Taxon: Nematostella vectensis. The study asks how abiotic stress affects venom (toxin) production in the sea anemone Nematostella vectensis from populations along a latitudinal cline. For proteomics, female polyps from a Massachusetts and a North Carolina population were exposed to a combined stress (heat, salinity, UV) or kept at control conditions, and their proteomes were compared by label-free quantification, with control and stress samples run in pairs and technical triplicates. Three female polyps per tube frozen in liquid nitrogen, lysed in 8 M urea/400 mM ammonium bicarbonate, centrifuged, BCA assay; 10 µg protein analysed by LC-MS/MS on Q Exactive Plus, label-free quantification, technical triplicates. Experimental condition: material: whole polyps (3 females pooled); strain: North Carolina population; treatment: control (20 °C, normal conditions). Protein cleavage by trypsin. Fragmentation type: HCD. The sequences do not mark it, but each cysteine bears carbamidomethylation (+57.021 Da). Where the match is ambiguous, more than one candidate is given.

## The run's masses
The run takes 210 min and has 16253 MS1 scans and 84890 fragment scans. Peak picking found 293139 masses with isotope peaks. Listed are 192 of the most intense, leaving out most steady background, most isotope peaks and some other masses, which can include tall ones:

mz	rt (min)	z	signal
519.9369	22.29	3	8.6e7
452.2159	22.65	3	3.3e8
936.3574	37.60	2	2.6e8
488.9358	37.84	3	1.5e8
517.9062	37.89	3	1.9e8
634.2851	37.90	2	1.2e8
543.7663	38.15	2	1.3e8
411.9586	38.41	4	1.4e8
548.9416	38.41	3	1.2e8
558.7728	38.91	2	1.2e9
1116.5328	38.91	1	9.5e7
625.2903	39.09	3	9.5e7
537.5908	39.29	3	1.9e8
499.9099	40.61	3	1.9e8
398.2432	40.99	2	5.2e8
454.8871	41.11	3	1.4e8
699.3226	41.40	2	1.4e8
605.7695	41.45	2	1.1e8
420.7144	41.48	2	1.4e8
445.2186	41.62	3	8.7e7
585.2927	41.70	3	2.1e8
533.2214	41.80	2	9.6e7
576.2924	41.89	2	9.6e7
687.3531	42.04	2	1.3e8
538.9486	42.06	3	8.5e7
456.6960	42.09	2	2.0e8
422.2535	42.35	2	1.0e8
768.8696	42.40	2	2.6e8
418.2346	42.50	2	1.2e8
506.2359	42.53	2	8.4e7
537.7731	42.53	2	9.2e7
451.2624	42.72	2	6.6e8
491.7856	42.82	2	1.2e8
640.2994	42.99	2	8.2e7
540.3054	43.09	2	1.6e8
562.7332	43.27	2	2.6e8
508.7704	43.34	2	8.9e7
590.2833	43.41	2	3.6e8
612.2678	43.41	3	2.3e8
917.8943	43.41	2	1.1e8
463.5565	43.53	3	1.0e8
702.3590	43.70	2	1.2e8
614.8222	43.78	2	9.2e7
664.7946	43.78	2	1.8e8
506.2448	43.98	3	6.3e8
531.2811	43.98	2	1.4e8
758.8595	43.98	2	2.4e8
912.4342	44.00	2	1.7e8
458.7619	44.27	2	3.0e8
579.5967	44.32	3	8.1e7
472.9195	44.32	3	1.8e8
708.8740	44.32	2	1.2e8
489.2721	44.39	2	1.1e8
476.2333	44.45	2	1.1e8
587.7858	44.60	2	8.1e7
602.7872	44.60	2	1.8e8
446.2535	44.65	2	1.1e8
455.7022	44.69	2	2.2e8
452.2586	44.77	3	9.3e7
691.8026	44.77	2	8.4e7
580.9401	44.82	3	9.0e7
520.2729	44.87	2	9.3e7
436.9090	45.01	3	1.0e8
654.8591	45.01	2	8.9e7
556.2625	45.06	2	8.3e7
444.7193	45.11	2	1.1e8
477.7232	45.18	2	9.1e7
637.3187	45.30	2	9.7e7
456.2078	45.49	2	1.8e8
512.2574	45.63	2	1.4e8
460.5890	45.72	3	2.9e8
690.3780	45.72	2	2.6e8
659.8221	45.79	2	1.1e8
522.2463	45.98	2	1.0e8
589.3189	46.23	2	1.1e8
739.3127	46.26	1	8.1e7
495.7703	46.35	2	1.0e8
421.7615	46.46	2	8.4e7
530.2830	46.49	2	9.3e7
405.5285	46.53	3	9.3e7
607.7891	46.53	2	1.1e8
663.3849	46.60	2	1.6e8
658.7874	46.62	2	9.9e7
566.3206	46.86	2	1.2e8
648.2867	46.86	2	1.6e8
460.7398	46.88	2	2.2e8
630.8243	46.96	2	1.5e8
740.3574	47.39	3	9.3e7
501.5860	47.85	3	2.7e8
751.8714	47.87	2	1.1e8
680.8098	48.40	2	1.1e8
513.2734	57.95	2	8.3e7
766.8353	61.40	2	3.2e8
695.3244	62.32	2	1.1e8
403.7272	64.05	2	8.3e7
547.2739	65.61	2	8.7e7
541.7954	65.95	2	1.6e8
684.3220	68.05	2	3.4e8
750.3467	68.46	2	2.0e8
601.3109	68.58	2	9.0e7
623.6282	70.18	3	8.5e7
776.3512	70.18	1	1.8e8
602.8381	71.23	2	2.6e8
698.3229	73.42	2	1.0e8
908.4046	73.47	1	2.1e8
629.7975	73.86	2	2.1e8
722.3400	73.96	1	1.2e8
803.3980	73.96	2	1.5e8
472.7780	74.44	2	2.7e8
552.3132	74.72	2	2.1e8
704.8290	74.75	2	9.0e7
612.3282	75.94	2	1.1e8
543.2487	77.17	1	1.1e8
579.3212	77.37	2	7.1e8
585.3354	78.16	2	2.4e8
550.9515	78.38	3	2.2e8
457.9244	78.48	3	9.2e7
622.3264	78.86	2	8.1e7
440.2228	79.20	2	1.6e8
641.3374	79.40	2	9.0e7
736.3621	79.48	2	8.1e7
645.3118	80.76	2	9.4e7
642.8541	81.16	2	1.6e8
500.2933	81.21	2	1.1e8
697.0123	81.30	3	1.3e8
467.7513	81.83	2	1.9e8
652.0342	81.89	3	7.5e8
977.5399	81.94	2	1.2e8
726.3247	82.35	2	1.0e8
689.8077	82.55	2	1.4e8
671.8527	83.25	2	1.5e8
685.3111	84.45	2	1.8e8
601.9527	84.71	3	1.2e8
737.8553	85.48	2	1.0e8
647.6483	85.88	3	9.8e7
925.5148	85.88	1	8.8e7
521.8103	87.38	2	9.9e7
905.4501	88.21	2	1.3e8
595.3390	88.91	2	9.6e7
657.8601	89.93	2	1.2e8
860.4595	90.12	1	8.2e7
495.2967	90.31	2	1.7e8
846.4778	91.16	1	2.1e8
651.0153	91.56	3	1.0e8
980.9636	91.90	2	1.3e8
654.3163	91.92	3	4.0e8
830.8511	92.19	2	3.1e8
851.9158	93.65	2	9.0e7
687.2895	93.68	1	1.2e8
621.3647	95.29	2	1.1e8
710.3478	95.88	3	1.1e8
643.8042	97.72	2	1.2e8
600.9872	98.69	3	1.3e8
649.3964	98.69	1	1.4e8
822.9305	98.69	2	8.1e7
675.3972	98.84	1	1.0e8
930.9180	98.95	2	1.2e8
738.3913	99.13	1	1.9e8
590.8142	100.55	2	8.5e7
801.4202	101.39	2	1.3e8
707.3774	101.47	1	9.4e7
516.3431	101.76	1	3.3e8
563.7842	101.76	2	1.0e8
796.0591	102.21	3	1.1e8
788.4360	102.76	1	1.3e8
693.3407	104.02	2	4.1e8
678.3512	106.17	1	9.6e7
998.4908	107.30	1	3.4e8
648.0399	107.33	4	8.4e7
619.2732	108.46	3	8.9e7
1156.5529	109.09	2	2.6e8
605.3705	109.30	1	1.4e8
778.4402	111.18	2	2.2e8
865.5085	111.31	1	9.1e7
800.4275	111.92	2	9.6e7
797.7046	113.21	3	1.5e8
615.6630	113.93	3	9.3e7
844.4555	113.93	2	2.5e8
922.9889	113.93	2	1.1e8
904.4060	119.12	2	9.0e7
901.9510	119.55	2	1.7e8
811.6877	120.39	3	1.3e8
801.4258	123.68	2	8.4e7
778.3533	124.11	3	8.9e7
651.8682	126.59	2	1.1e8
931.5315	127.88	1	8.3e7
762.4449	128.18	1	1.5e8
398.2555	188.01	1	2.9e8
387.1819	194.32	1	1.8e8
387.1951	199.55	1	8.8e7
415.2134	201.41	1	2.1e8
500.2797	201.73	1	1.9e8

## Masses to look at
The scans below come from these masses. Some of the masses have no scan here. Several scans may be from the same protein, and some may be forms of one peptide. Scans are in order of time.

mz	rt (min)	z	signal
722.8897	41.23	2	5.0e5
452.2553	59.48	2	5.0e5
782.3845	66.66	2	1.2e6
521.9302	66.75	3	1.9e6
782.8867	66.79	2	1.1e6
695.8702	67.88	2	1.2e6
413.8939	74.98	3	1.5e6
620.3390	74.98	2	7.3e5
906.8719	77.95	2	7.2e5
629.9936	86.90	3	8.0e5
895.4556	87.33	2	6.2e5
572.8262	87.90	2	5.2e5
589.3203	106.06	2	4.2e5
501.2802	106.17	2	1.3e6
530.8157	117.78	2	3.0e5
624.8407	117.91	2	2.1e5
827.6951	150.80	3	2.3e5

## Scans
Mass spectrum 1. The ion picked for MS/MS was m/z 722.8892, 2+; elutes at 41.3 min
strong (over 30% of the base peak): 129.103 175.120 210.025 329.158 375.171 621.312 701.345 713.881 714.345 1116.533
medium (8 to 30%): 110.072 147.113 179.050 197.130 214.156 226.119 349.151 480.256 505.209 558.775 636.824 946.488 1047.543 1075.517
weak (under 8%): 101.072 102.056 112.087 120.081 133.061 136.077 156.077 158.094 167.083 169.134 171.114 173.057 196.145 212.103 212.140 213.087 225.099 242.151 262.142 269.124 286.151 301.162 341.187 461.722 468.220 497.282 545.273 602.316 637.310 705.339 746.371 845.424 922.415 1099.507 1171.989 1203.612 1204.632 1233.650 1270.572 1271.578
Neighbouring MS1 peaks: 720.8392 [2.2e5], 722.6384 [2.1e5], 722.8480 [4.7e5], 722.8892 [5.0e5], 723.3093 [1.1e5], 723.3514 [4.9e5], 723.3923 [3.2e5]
Interpretation: QLKETVNEIQDK
Confidence: 90%
Protein: Glycogen [starch] synthase (NEMVEDRAFT_v1g164483, A7RZD4)
Assignments: [(147.113, "y1"), (262.142, "y2"), (746.371, "y6"), (946.488, "y8"), (1075.517, "y9"), (1203.612, "y10"), (602.316, "y10++"), (242.151, "b2"), (129.103, "y1-H2O"), (101.072, "a1"), (214.156, "a2"), (713.881, "prec-H2O++"), (102.056, "E immonium")]

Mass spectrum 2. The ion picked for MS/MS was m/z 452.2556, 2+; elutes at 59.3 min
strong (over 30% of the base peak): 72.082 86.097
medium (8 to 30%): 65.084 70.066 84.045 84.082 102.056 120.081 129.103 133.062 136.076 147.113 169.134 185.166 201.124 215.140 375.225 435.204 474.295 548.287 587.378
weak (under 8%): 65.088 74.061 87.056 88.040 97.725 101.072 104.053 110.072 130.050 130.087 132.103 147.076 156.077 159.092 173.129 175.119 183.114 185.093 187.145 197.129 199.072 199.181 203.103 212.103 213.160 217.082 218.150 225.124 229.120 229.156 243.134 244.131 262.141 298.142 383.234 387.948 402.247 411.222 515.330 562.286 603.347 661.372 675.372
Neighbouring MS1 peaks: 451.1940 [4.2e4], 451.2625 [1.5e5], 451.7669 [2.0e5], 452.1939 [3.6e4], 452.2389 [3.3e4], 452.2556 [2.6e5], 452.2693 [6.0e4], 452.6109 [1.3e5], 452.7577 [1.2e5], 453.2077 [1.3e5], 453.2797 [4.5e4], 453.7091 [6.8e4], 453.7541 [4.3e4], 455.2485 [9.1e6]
Interpretation: ELLLGCAK
Confidence: 98%
Protein: GDP-mannose 4,6-dehydratase (NEMVEDRAFT_v1g248392, A7T0R9)
Assignments: [(147.113, "y1"), (218.150, "y2"), (435.204, "y4"), (548.287, "y5"), (661.372, "y6"), (243.134, "b2"), (129.103, "y1-H2O"), (130.087, "y1-NH3"), (201.124, "y2-NH3"), (225.124, "b2-H2O"), (102.056, "a1"), (215.140, "a2"), (84.045, "E-H2O immonium"), (84.082, "K-NH3 immonium"), (86.097, "L/I immonium")]

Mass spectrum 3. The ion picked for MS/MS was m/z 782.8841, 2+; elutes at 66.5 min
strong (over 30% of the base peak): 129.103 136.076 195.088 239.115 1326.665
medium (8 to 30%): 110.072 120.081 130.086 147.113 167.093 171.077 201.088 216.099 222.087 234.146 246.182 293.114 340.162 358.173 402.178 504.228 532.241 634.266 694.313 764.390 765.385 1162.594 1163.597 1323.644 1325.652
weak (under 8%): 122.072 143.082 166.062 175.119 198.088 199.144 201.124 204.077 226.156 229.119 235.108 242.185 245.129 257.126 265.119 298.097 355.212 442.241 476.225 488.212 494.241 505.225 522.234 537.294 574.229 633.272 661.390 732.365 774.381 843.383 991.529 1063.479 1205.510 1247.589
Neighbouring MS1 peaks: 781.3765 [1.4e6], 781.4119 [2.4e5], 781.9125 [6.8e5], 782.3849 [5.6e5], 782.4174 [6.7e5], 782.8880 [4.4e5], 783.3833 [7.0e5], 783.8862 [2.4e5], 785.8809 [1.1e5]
Interpretation: not identified

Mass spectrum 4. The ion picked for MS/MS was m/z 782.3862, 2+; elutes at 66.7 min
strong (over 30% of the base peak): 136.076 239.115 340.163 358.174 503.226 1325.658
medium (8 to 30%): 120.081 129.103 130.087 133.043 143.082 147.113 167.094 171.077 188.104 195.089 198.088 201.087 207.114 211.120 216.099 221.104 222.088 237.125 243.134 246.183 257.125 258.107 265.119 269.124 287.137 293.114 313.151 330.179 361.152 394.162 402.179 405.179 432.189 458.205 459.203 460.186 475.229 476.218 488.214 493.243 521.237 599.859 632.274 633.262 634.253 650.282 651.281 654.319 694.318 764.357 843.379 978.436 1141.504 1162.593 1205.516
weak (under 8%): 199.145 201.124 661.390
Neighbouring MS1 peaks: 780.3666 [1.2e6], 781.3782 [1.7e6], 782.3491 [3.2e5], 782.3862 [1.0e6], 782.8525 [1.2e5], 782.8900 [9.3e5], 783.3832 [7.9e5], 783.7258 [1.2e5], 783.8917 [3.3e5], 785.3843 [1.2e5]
Interpretation: THYGDLTDSTNLVK
Confidence: 90%
Protein: GDP-mannose 4,6-dehydratase (NEMVEDRAFT_v1g248392, A7T0R9)
Assignments: [(147.113, "y1"), (246.183, "y2"), (661.390, "y6"), (1162.593, "y11"), (1325.658, "y12"), (239.115, "b2"), (402.179, "b3"), (459.203, "b4"), (1205.516, "b11"), (129.103, "y1-H2O"), (130.087, "y1-NH3"), (221.104, "b2-H2O"), (651.281, "b12-NH3++"), (211.120, "a2"), (136.076, "Y immonium")]

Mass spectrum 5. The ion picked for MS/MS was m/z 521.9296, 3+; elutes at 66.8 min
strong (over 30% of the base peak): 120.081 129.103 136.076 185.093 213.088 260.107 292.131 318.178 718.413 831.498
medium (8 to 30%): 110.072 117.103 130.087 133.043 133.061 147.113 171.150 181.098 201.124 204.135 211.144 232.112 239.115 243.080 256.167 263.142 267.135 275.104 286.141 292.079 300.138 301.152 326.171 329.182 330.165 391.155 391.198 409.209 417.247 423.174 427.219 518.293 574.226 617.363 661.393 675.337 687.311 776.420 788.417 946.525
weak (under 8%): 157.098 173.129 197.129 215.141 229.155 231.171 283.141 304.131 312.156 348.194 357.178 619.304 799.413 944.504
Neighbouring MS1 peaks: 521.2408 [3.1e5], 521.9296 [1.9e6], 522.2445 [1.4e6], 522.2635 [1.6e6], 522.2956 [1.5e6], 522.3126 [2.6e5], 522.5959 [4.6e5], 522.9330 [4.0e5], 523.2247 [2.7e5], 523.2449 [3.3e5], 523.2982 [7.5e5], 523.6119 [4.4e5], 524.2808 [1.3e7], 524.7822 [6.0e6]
Same neutral mass as scan 4, at another charge and at about the same time. Recurring here: scan 4's b2, y1 and y6.
Interpretation: THYGDLTDSTNLVK
Confidence: 90%
Protein: GDP-mannose 4,6-dehydratase (NEMVEDRAFT_v1g248392, A7T0R9)
Assignments: [(147.113, "y1"), (661.393, "y6"), (776.420, "y7"), (239.115, "b2"), (574.226, "b5"), (687.311, "b6"), (129.103, "y1-H2O"), (130.087, "y1-NH3"), (229.155, "y2-NH3"), (110.072, "H immonium"), (136.076, "Y immonium")]

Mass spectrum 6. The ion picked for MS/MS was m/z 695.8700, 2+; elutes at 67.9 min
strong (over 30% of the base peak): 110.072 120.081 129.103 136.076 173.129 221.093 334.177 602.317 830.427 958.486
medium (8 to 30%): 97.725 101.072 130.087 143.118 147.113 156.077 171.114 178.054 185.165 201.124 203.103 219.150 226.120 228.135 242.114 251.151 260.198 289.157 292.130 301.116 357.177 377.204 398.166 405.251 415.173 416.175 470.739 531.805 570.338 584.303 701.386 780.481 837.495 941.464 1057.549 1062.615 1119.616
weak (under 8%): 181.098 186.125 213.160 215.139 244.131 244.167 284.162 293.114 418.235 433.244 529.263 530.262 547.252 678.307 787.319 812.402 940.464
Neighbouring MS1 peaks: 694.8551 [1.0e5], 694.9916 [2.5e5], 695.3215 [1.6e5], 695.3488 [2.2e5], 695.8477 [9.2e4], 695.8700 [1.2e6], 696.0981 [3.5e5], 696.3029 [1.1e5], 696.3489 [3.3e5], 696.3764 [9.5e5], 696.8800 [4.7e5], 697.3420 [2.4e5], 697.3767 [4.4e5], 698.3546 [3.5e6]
Interpretation: YGLVQEVPQTEK
Confidence: 99%
Protein: GDP-mannose 4,6-dehydratase (NEMVEDRAFT_v1g248392, A7T0R9)
Assignments: [(147.113, "y1"), (377.204, "y3"), (602.317, "y5"), (701.386, "y6"), (830.427, "y7"), (958.486, "y8"), (1057.549, "y9"), (221.093, "b2"), (334.177, "b3"), (433.244, "b4"), (129.103, "y1-H2O"), (130.087, "y1-NH3"), (584.303, "y5-H2O"), (941.464, "y8-NH3"), (470.739, "y8-H2O++"), (405.251, "a4"), (143.118, "GL-CO internal"), (171.114, "GL internal"), (185.165, "LV-CO internal"), (213.160, "LV internal"), (226.120, "PQ internal"), (228.135, "VQ internal"), (357.177, "VQE internal"), (101.072, "Q immonium"), (136.076, "Y immonium")]

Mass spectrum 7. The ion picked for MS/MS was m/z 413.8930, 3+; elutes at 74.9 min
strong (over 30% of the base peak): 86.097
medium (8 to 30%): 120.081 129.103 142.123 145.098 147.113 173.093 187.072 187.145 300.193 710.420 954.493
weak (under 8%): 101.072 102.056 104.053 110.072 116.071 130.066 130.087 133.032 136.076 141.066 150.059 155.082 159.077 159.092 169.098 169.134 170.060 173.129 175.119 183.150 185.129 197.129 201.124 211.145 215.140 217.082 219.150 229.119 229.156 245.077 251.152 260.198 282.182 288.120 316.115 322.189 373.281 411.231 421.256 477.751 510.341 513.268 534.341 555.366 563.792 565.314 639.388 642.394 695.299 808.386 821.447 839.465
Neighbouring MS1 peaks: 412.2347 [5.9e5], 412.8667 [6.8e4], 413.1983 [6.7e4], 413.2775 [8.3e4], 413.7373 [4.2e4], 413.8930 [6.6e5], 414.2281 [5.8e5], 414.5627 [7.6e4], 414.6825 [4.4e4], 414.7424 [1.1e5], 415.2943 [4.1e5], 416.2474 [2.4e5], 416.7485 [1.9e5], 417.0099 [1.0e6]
Interpretation: ITADEAEHLLK
Confidence: 99%
Protein: Glycogen [starch] synthase (NEMVEDRAFT_v1g164483, A7RZD4)
Assignments: [(147.113, "y1"), (260.198, "y2"), (373.281, "y3"), (187.145, "y3++"), (510.341, "y4"), (639.388, "y5"), (710.420, "y6"), (839.465, "y7"), (954.493, "y8"), (477.751, "y8++"), (513.268, "y9++"), (563.792, "y10++"), (215.140, "b2"), (129.103, "y1-H2O"), (130.087, "y1-NH3"), (821.447, "y7-H2O"), (411.231, "y7-H2O++"), (197.129, "b2-H2O"), (145.098, "TA-CO internal"), (155.082, "TA-H2O internal"), (159.077, "AD-CO internal"), (173.093, "TA internal"), (187.072, "AD internal"), (217.082, "DE-CO internal"), (245.077, "DE internal"), (251.152, "HL internal"), (288.120, "TAD internal"), (316.115, "ADE internal"), (86.097, "L/I immonium"), (102.056, "E immonium"), (110.072, "H immonium")]

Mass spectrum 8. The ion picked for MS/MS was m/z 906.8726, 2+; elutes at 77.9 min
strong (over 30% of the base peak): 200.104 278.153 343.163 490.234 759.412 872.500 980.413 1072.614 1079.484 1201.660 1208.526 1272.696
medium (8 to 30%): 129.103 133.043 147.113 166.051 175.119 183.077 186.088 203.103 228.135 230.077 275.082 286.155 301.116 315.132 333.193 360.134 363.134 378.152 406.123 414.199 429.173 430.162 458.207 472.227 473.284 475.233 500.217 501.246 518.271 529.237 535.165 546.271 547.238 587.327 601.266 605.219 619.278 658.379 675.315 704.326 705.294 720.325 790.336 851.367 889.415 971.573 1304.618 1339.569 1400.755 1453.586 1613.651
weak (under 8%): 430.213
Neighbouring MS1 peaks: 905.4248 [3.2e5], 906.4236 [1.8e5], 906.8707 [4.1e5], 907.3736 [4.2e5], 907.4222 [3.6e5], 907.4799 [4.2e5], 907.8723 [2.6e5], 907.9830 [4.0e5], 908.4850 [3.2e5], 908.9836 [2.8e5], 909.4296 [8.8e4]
Interpretation: AQCNMEVEMTEPDMK
Confidence: 99%
Protein: Glycogen [starch] synthase (NEMVEDRAFT_v1g164483, A7RZD4)
Assignments: [(147.113, "y1"), (278.153, "y2"), (490.234, "y4"), (619.278, "y5"), (720.325, "y6"), (851.367, "y7"), (980.413, "y8"), (1079.484, "y9"), (1208.526, "y10"), (1339.569, "y11"), (1453.586, "y12"), (1613.651, "y13"), (200.104, "b2"), (360.134, "b3"), (605.219, "b5"), (129.103, "y1-H2O"), (472.227, "y4-H2O"), (601.266, "y5-H2O"), (183.077, "b2-NH3"), (406.123, "CNM internal"), (535.165, "CNME internal"), (133.043, "C(cam) immonium")]
Looks chimeric with: INDAQAETVITANQAVR [z=2] - y1 175.119, b2 228.135, b3 343.163, b4 414.199, y4 473.284, y5 587.327, y7 759.412, y8 872.500, y9 971.573, y10 1072.614, y11 1201.660, y12 1272.696, y13 1400.755

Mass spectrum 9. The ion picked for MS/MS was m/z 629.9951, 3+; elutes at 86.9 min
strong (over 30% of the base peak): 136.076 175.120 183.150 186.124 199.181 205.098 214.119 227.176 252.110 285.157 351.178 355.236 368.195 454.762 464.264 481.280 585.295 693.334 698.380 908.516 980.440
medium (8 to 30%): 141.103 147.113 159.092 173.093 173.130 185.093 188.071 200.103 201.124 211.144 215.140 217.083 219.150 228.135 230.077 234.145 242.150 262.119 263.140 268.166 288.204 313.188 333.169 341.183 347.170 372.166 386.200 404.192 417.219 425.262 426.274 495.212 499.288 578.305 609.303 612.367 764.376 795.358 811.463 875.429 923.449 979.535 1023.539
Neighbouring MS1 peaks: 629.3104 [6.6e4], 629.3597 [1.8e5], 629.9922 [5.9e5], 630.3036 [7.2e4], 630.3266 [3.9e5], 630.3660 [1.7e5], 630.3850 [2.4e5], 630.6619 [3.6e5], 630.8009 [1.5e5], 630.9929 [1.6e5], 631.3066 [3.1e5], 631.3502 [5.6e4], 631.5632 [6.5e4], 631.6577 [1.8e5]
Interpretation: HNVLNDATDPILCHIR
Confidence: 99%
Protein: Glycogen [starch] synthase (NEMVEDRAFT_v1g164483, A7RZD4)
Assignments: [(175.120, "y1"), (288.204, "y2"), (425.262, "y3"), (585.295, "y4"), (698.380, "y5"), (811.463, "y6"), (908.516, "y7"), (454.762, "y7++"), (1023.539, "y8"), (252.110, "b2"), (351.178, "b3"), (464.264, "b4"), (578.305, "b5"), (693.334, "b6"), (347.170, "b6++"), (764.376, "b7"), (980.440, "b9"), (341.183, "y5-NH3++"), (333.169, "b3-H2O")]

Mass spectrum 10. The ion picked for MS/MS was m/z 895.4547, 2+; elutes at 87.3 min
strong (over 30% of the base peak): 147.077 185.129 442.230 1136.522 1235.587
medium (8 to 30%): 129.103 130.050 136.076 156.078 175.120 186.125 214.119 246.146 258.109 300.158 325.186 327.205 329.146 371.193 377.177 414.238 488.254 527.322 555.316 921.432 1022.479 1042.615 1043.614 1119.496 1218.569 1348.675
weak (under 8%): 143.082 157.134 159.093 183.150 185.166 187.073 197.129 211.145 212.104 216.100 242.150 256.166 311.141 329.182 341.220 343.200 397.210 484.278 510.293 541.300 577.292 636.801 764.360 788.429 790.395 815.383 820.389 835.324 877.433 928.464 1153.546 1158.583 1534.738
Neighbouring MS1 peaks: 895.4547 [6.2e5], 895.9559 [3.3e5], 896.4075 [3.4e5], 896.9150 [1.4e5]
Interpretation: LAADAIVNTTNESLSDR
Confidence: 99%
Protein: Protein GDAP2 homolog (gdap2, A7T167)
Assignments: [(175.120, "y1"), (377.177, "y3"), (577.292, "y5"), (820.389, "y7"), (921.432, "y8"), (1022.479, "y9"), (1136.522, "y10"), (1235.587, "y11"), (1348.675, "y12"), (1534.738, "y14"), (185.129, "b2"), (256.166, "b3"), (371.193, "b4"), (442.230, "b5"), (555.316, "b6"), (1119.496, "y10-NH3"), (1218.569, "y11-NH3"), (157.134, "a2"), (343.200, "a4"), (414.238, "a5"), (527.322, "a6"), (143.082, "AA internal"), (186.125, "VN-CO internal"), (187.073, "AD internal"), (214.119, "VN internal"), (216.100, "NT internal"), (258.109, "AAD internal"), (300.158, "DAI internal"), (327.205, "IVN internal"), (329.146, "AADA internal")]

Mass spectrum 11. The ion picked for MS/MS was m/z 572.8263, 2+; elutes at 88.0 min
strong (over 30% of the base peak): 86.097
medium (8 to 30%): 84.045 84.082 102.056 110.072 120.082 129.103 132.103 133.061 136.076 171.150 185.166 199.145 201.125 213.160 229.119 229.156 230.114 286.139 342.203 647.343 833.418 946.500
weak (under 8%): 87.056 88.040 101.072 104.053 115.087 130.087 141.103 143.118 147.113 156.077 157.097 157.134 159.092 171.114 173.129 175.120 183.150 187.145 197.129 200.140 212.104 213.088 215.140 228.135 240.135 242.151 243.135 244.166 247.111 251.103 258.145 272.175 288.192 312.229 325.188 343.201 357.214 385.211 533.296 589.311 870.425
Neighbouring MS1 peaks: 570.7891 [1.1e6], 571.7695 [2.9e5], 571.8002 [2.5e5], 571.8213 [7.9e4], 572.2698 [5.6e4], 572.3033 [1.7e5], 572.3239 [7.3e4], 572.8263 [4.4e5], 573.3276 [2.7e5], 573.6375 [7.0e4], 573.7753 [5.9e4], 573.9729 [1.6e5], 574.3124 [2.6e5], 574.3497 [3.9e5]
Interpretation: VVLWNGDITK
Confidence: 99%
Protein: Protein GDAP2 homolog (gdap2, A7T167)
Assignments: [(147.113, "y1"), (533.296, "y5"), (647.343, "y6"), (833.418, "y7"), (946.500, "y8"), (199.145, "b2"), (312.229, "b3"), (129.103, "y1-H2O"), (130.087, "y1-NH3"), (258.145, "y5-H2O++"), (171.150, "a2"), (286.139, "GDI internal"), (84.082, "K-NH3 immonium"), (86.097, "L/I immonium"), (87.056, "N immonium"), (88.040, "D immonium"), (159.092, "W immonium")]

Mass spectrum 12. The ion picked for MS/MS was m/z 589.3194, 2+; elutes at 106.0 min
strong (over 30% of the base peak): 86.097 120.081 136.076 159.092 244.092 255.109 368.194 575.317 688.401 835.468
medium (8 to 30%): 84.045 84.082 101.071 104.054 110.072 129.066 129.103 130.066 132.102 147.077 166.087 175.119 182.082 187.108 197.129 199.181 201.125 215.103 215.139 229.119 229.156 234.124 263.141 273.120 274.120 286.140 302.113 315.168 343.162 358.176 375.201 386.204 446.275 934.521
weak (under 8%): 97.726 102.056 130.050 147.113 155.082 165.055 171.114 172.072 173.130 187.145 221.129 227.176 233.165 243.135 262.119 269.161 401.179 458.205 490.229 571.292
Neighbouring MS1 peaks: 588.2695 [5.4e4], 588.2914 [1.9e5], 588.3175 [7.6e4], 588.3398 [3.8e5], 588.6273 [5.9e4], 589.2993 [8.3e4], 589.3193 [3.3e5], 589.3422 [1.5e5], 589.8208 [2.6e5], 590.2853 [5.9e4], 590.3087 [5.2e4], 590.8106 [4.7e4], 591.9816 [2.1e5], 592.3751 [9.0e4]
Interpretation: GADVFLESLAR
Confidence: 99%
Protein: Glycogen [starch] synthase (NEMVEDRAFT_v1g164483, A7RZD4)
Assignments: [(175.119, "y1"), (446.275, "y4"), (575.317, "y5"), (688.401, "y6"), (835.468, "y7"), (129.066, "b2"), (244.092, "b3"), (343.162, "b4"), (490.229, "b5"), (101.071, "a2"), (315.168, "a4"), (173.130, "SL-CO internal"), (187.108, "DV-CO internal"), (201.125, "SL internal"), (215.103, "DV internal"), (215.139, "LE-CO internal"), (243.135, "LE internal"), (286.140, "ADV internal"), (84.045, "E-H2O immonium"), (86.097, "L/I immonium"), (102.056, "E immonium"), (120.081, "F immonium")]

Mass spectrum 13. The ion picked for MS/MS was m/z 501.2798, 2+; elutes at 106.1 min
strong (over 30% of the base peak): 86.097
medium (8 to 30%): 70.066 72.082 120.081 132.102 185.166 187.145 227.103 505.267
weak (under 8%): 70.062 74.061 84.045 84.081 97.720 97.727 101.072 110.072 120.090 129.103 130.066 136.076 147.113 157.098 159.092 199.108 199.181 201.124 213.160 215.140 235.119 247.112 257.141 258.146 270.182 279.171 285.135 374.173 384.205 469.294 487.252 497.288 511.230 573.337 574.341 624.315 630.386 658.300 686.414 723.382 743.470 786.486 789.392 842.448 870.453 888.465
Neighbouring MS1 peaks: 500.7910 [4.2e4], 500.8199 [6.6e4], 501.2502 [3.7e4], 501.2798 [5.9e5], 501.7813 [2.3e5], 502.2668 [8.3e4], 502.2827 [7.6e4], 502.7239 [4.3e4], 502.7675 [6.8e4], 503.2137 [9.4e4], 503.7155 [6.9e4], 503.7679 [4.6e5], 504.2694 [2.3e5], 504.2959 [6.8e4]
Interpretation: IVFHPEFL
Confidence: 95%
Protein: Glycogen [starch] synthase (NEMVEDRAFT_v1g164483, A7RZD4)
Assignments: [(132.102, "y1"), (279.171, "y2"), (505.267, "y4"), (789.392, "y6"), (888.465, "y7"), (213.160, "b2"), (497.288, "b4"), (723.382, "b6"), (870.453, "b7"), (487.252, "y4-H2O"), (624.315, "y5-H2O"), (185.166, "a2"), (469.294, "a4"), (199.108, "PE-CO internal"), (227.103, "PE internal"), (235.119, "HP internal"), (257.141, "FH-CO internal"), (285.135, "FH internal"), (374.173, "PEF internal"), (384.205, "VFH internal"), (511.230, "FHPE internal"), (70.066, "P immonium"), (72.082, "V immonium"), (84.045, "E-H2O immonium"), (86.097, "L/I immonium"), (110.072, "H immonium"), (120.081, "F immonium")]

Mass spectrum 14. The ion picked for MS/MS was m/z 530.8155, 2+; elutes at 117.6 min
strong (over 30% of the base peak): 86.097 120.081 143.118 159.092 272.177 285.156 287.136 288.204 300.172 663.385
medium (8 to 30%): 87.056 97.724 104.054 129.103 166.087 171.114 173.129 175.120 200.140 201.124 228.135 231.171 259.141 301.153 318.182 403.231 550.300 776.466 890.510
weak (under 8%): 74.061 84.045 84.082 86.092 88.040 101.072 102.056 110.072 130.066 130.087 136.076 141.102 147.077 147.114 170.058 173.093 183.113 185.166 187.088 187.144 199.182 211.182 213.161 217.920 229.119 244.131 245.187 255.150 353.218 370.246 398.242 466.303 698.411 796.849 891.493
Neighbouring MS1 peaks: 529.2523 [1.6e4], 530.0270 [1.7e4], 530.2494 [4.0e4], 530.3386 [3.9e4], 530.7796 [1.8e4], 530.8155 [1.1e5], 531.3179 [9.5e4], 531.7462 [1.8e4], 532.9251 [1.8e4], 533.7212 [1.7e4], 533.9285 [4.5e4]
Interpretation: GLNILFDIR
Confidence: 99%
Protein: Uncharacterized protein (NEMVEDRAFT_v1g222026, A7T405)
Assignments: [(175.120, "y1"), (288.204, "y2"), (403.231, "y3"), (550.300, "y4"), (663.385, "y5"), (776.466, "y6"), (890.510, "y7"), (171.114, "b2"), (285.156, "b3"), (398.242, "b4"), (143.118, "a2"), (370.246, "a4"), (200.140, "LN-CO internal"), (201.124, "DI-CO internal"), (228.135, "LN internal"), (229.119, "DI internal"), (86.097, "L/I immonium"), (87.056, "N immonium"), (88.040, "D immonium"), (120.081, "F immonium")]

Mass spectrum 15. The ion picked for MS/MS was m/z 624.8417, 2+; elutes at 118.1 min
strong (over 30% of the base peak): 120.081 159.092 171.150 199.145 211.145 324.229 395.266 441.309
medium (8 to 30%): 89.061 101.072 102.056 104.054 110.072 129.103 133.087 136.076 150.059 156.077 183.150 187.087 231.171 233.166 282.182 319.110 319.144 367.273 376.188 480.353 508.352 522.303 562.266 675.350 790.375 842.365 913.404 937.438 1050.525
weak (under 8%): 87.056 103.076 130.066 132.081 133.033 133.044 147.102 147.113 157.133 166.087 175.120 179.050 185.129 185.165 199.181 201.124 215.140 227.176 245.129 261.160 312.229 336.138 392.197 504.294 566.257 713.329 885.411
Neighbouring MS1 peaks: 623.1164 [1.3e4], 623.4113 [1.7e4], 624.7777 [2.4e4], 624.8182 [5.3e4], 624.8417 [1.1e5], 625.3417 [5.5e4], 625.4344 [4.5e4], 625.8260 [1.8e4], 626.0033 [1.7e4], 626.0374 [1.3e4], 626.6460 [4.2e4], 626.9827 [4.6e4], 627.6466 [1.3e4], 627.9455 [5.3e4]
Interpretation: VVLFDIGSVYH
Confidence: 99%
Protein: Glycogen [starch] synthase (NEMVEDRAFT_v1g164483, A7RZD4)
Assignments: [(156.077, "y1"), (319.144, "y2"), (562.266, "y5"), (675.350, "y6"), (790.375, "y7"), (937.438, "y8"), (1050.525, "y9"), (199.145, "b2"), (312.229, "b3"), (171.150, "a2"), (376.188, "LFD internal"), (110.072, "H immonium"), (120.081, "F immonium"), (136.076, "Y immonium")]

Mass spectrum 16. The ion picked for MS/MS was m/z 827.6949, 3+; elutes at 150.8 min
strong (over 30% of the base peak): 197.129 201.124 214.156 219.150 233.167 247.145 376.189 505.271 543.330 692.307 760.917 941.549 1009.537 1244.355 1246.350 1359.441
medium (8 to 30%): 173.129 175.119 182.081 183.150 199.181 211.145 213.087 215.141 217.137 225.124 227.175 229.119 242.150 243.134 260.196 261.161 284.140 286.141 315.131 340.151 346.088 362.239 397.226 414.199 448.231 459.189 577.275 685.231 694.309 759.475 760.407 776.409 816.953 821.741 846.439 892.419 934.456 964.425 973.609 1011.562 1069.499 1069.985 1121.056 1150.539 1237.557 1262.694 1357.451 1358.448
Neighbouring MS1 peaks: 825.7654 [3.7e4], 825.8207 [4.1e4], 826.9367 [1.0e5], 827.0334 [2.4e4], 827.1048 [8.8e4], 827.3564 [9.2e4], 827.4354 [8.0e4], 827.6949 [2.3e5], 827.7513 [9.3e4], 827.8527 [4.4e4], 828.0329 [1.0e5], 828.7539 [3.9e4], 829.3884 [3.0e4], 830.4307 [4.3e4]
Interpretation: none found

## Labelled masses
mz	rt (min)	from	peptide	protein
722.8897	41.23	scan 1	QLKETVNEIQDK	Glycogen [starch] synthase (A7RZD4)
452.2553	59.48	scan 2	ELLLGCAK	GDP-mannose 4,6-dehydratase (A7T0R9)
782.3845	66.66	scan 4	THYGDLTDSTNLVK	GDP-mannose 4,6-dehydratase (A7T0R9)
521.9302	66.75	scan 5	THYGDLTDSTNLVK	GDP-mannose 4,6-dehydratase (A7T0R9)
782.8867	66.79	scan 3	no label	-
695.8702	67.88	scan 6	YGLVQEVPQTEK	GDP-mannose 4,6-dehydratase (A7T0R9)
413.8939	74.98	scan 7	ITADEAEHLLK	Glycogen [starch] synthase (A7RZD4)
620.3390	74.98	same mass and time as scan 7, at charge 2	ITADEAEHLLK	Glycogen [starch] synthase (A7RZD4)
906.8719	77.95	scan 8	AQCNMEVEMTEPDMK	Glycogen [starch] synthase (A7RZD4)
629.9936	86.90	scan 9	HNVLNDATDPILCHIR	Glycogen [starch] synthase (A7RZD4)
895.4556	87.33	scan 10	LAADAIVNTTNESLSDR	gdap2
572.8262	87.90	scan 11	VVLWNGDITK	gdap2
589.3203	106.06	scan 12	GADVFLESLAR	Glycogen [starch] synthase (A7RZD4)
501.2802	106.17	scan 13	IVFHPEFL	Glycogen [starch] synthase (A7RZD4)
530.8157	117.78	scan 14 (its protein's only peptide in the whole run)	GLNILFDIR	Uncharacterized protein (A7T405) (rests on one peptide)
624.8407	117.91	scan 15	VVLFDIGSVYH	Glycogen [starch] synthase (A7RZD4)
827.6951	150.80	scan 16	no label	-

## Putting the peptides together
- Scans 1, 7, 8, 9, 12, 13 and 15: 7 peptides of Glycogen [starch] synthase (NEMVEDRAFT_v1g164483, A7RZD4). These scans cover residues 61-75, 104-114, 251-261, 328-338, 378-389, 436-451 and 465-472 of its 660 residues.
- Scans 2, 4, 5 and 6: 3 peptides of GDP-mannose 4,6-dehydratase (NEMVEDRAFT_v1g248392, A7T0R9). These scans cover residues 68-81, 145-156 and 316-323 of its 358 residues.
- Scans 10 and 11: 2 peptides of Protein GDAP2 homolog (gdap2, A7T167). These scans cover residues 53-79 of its 502 residues.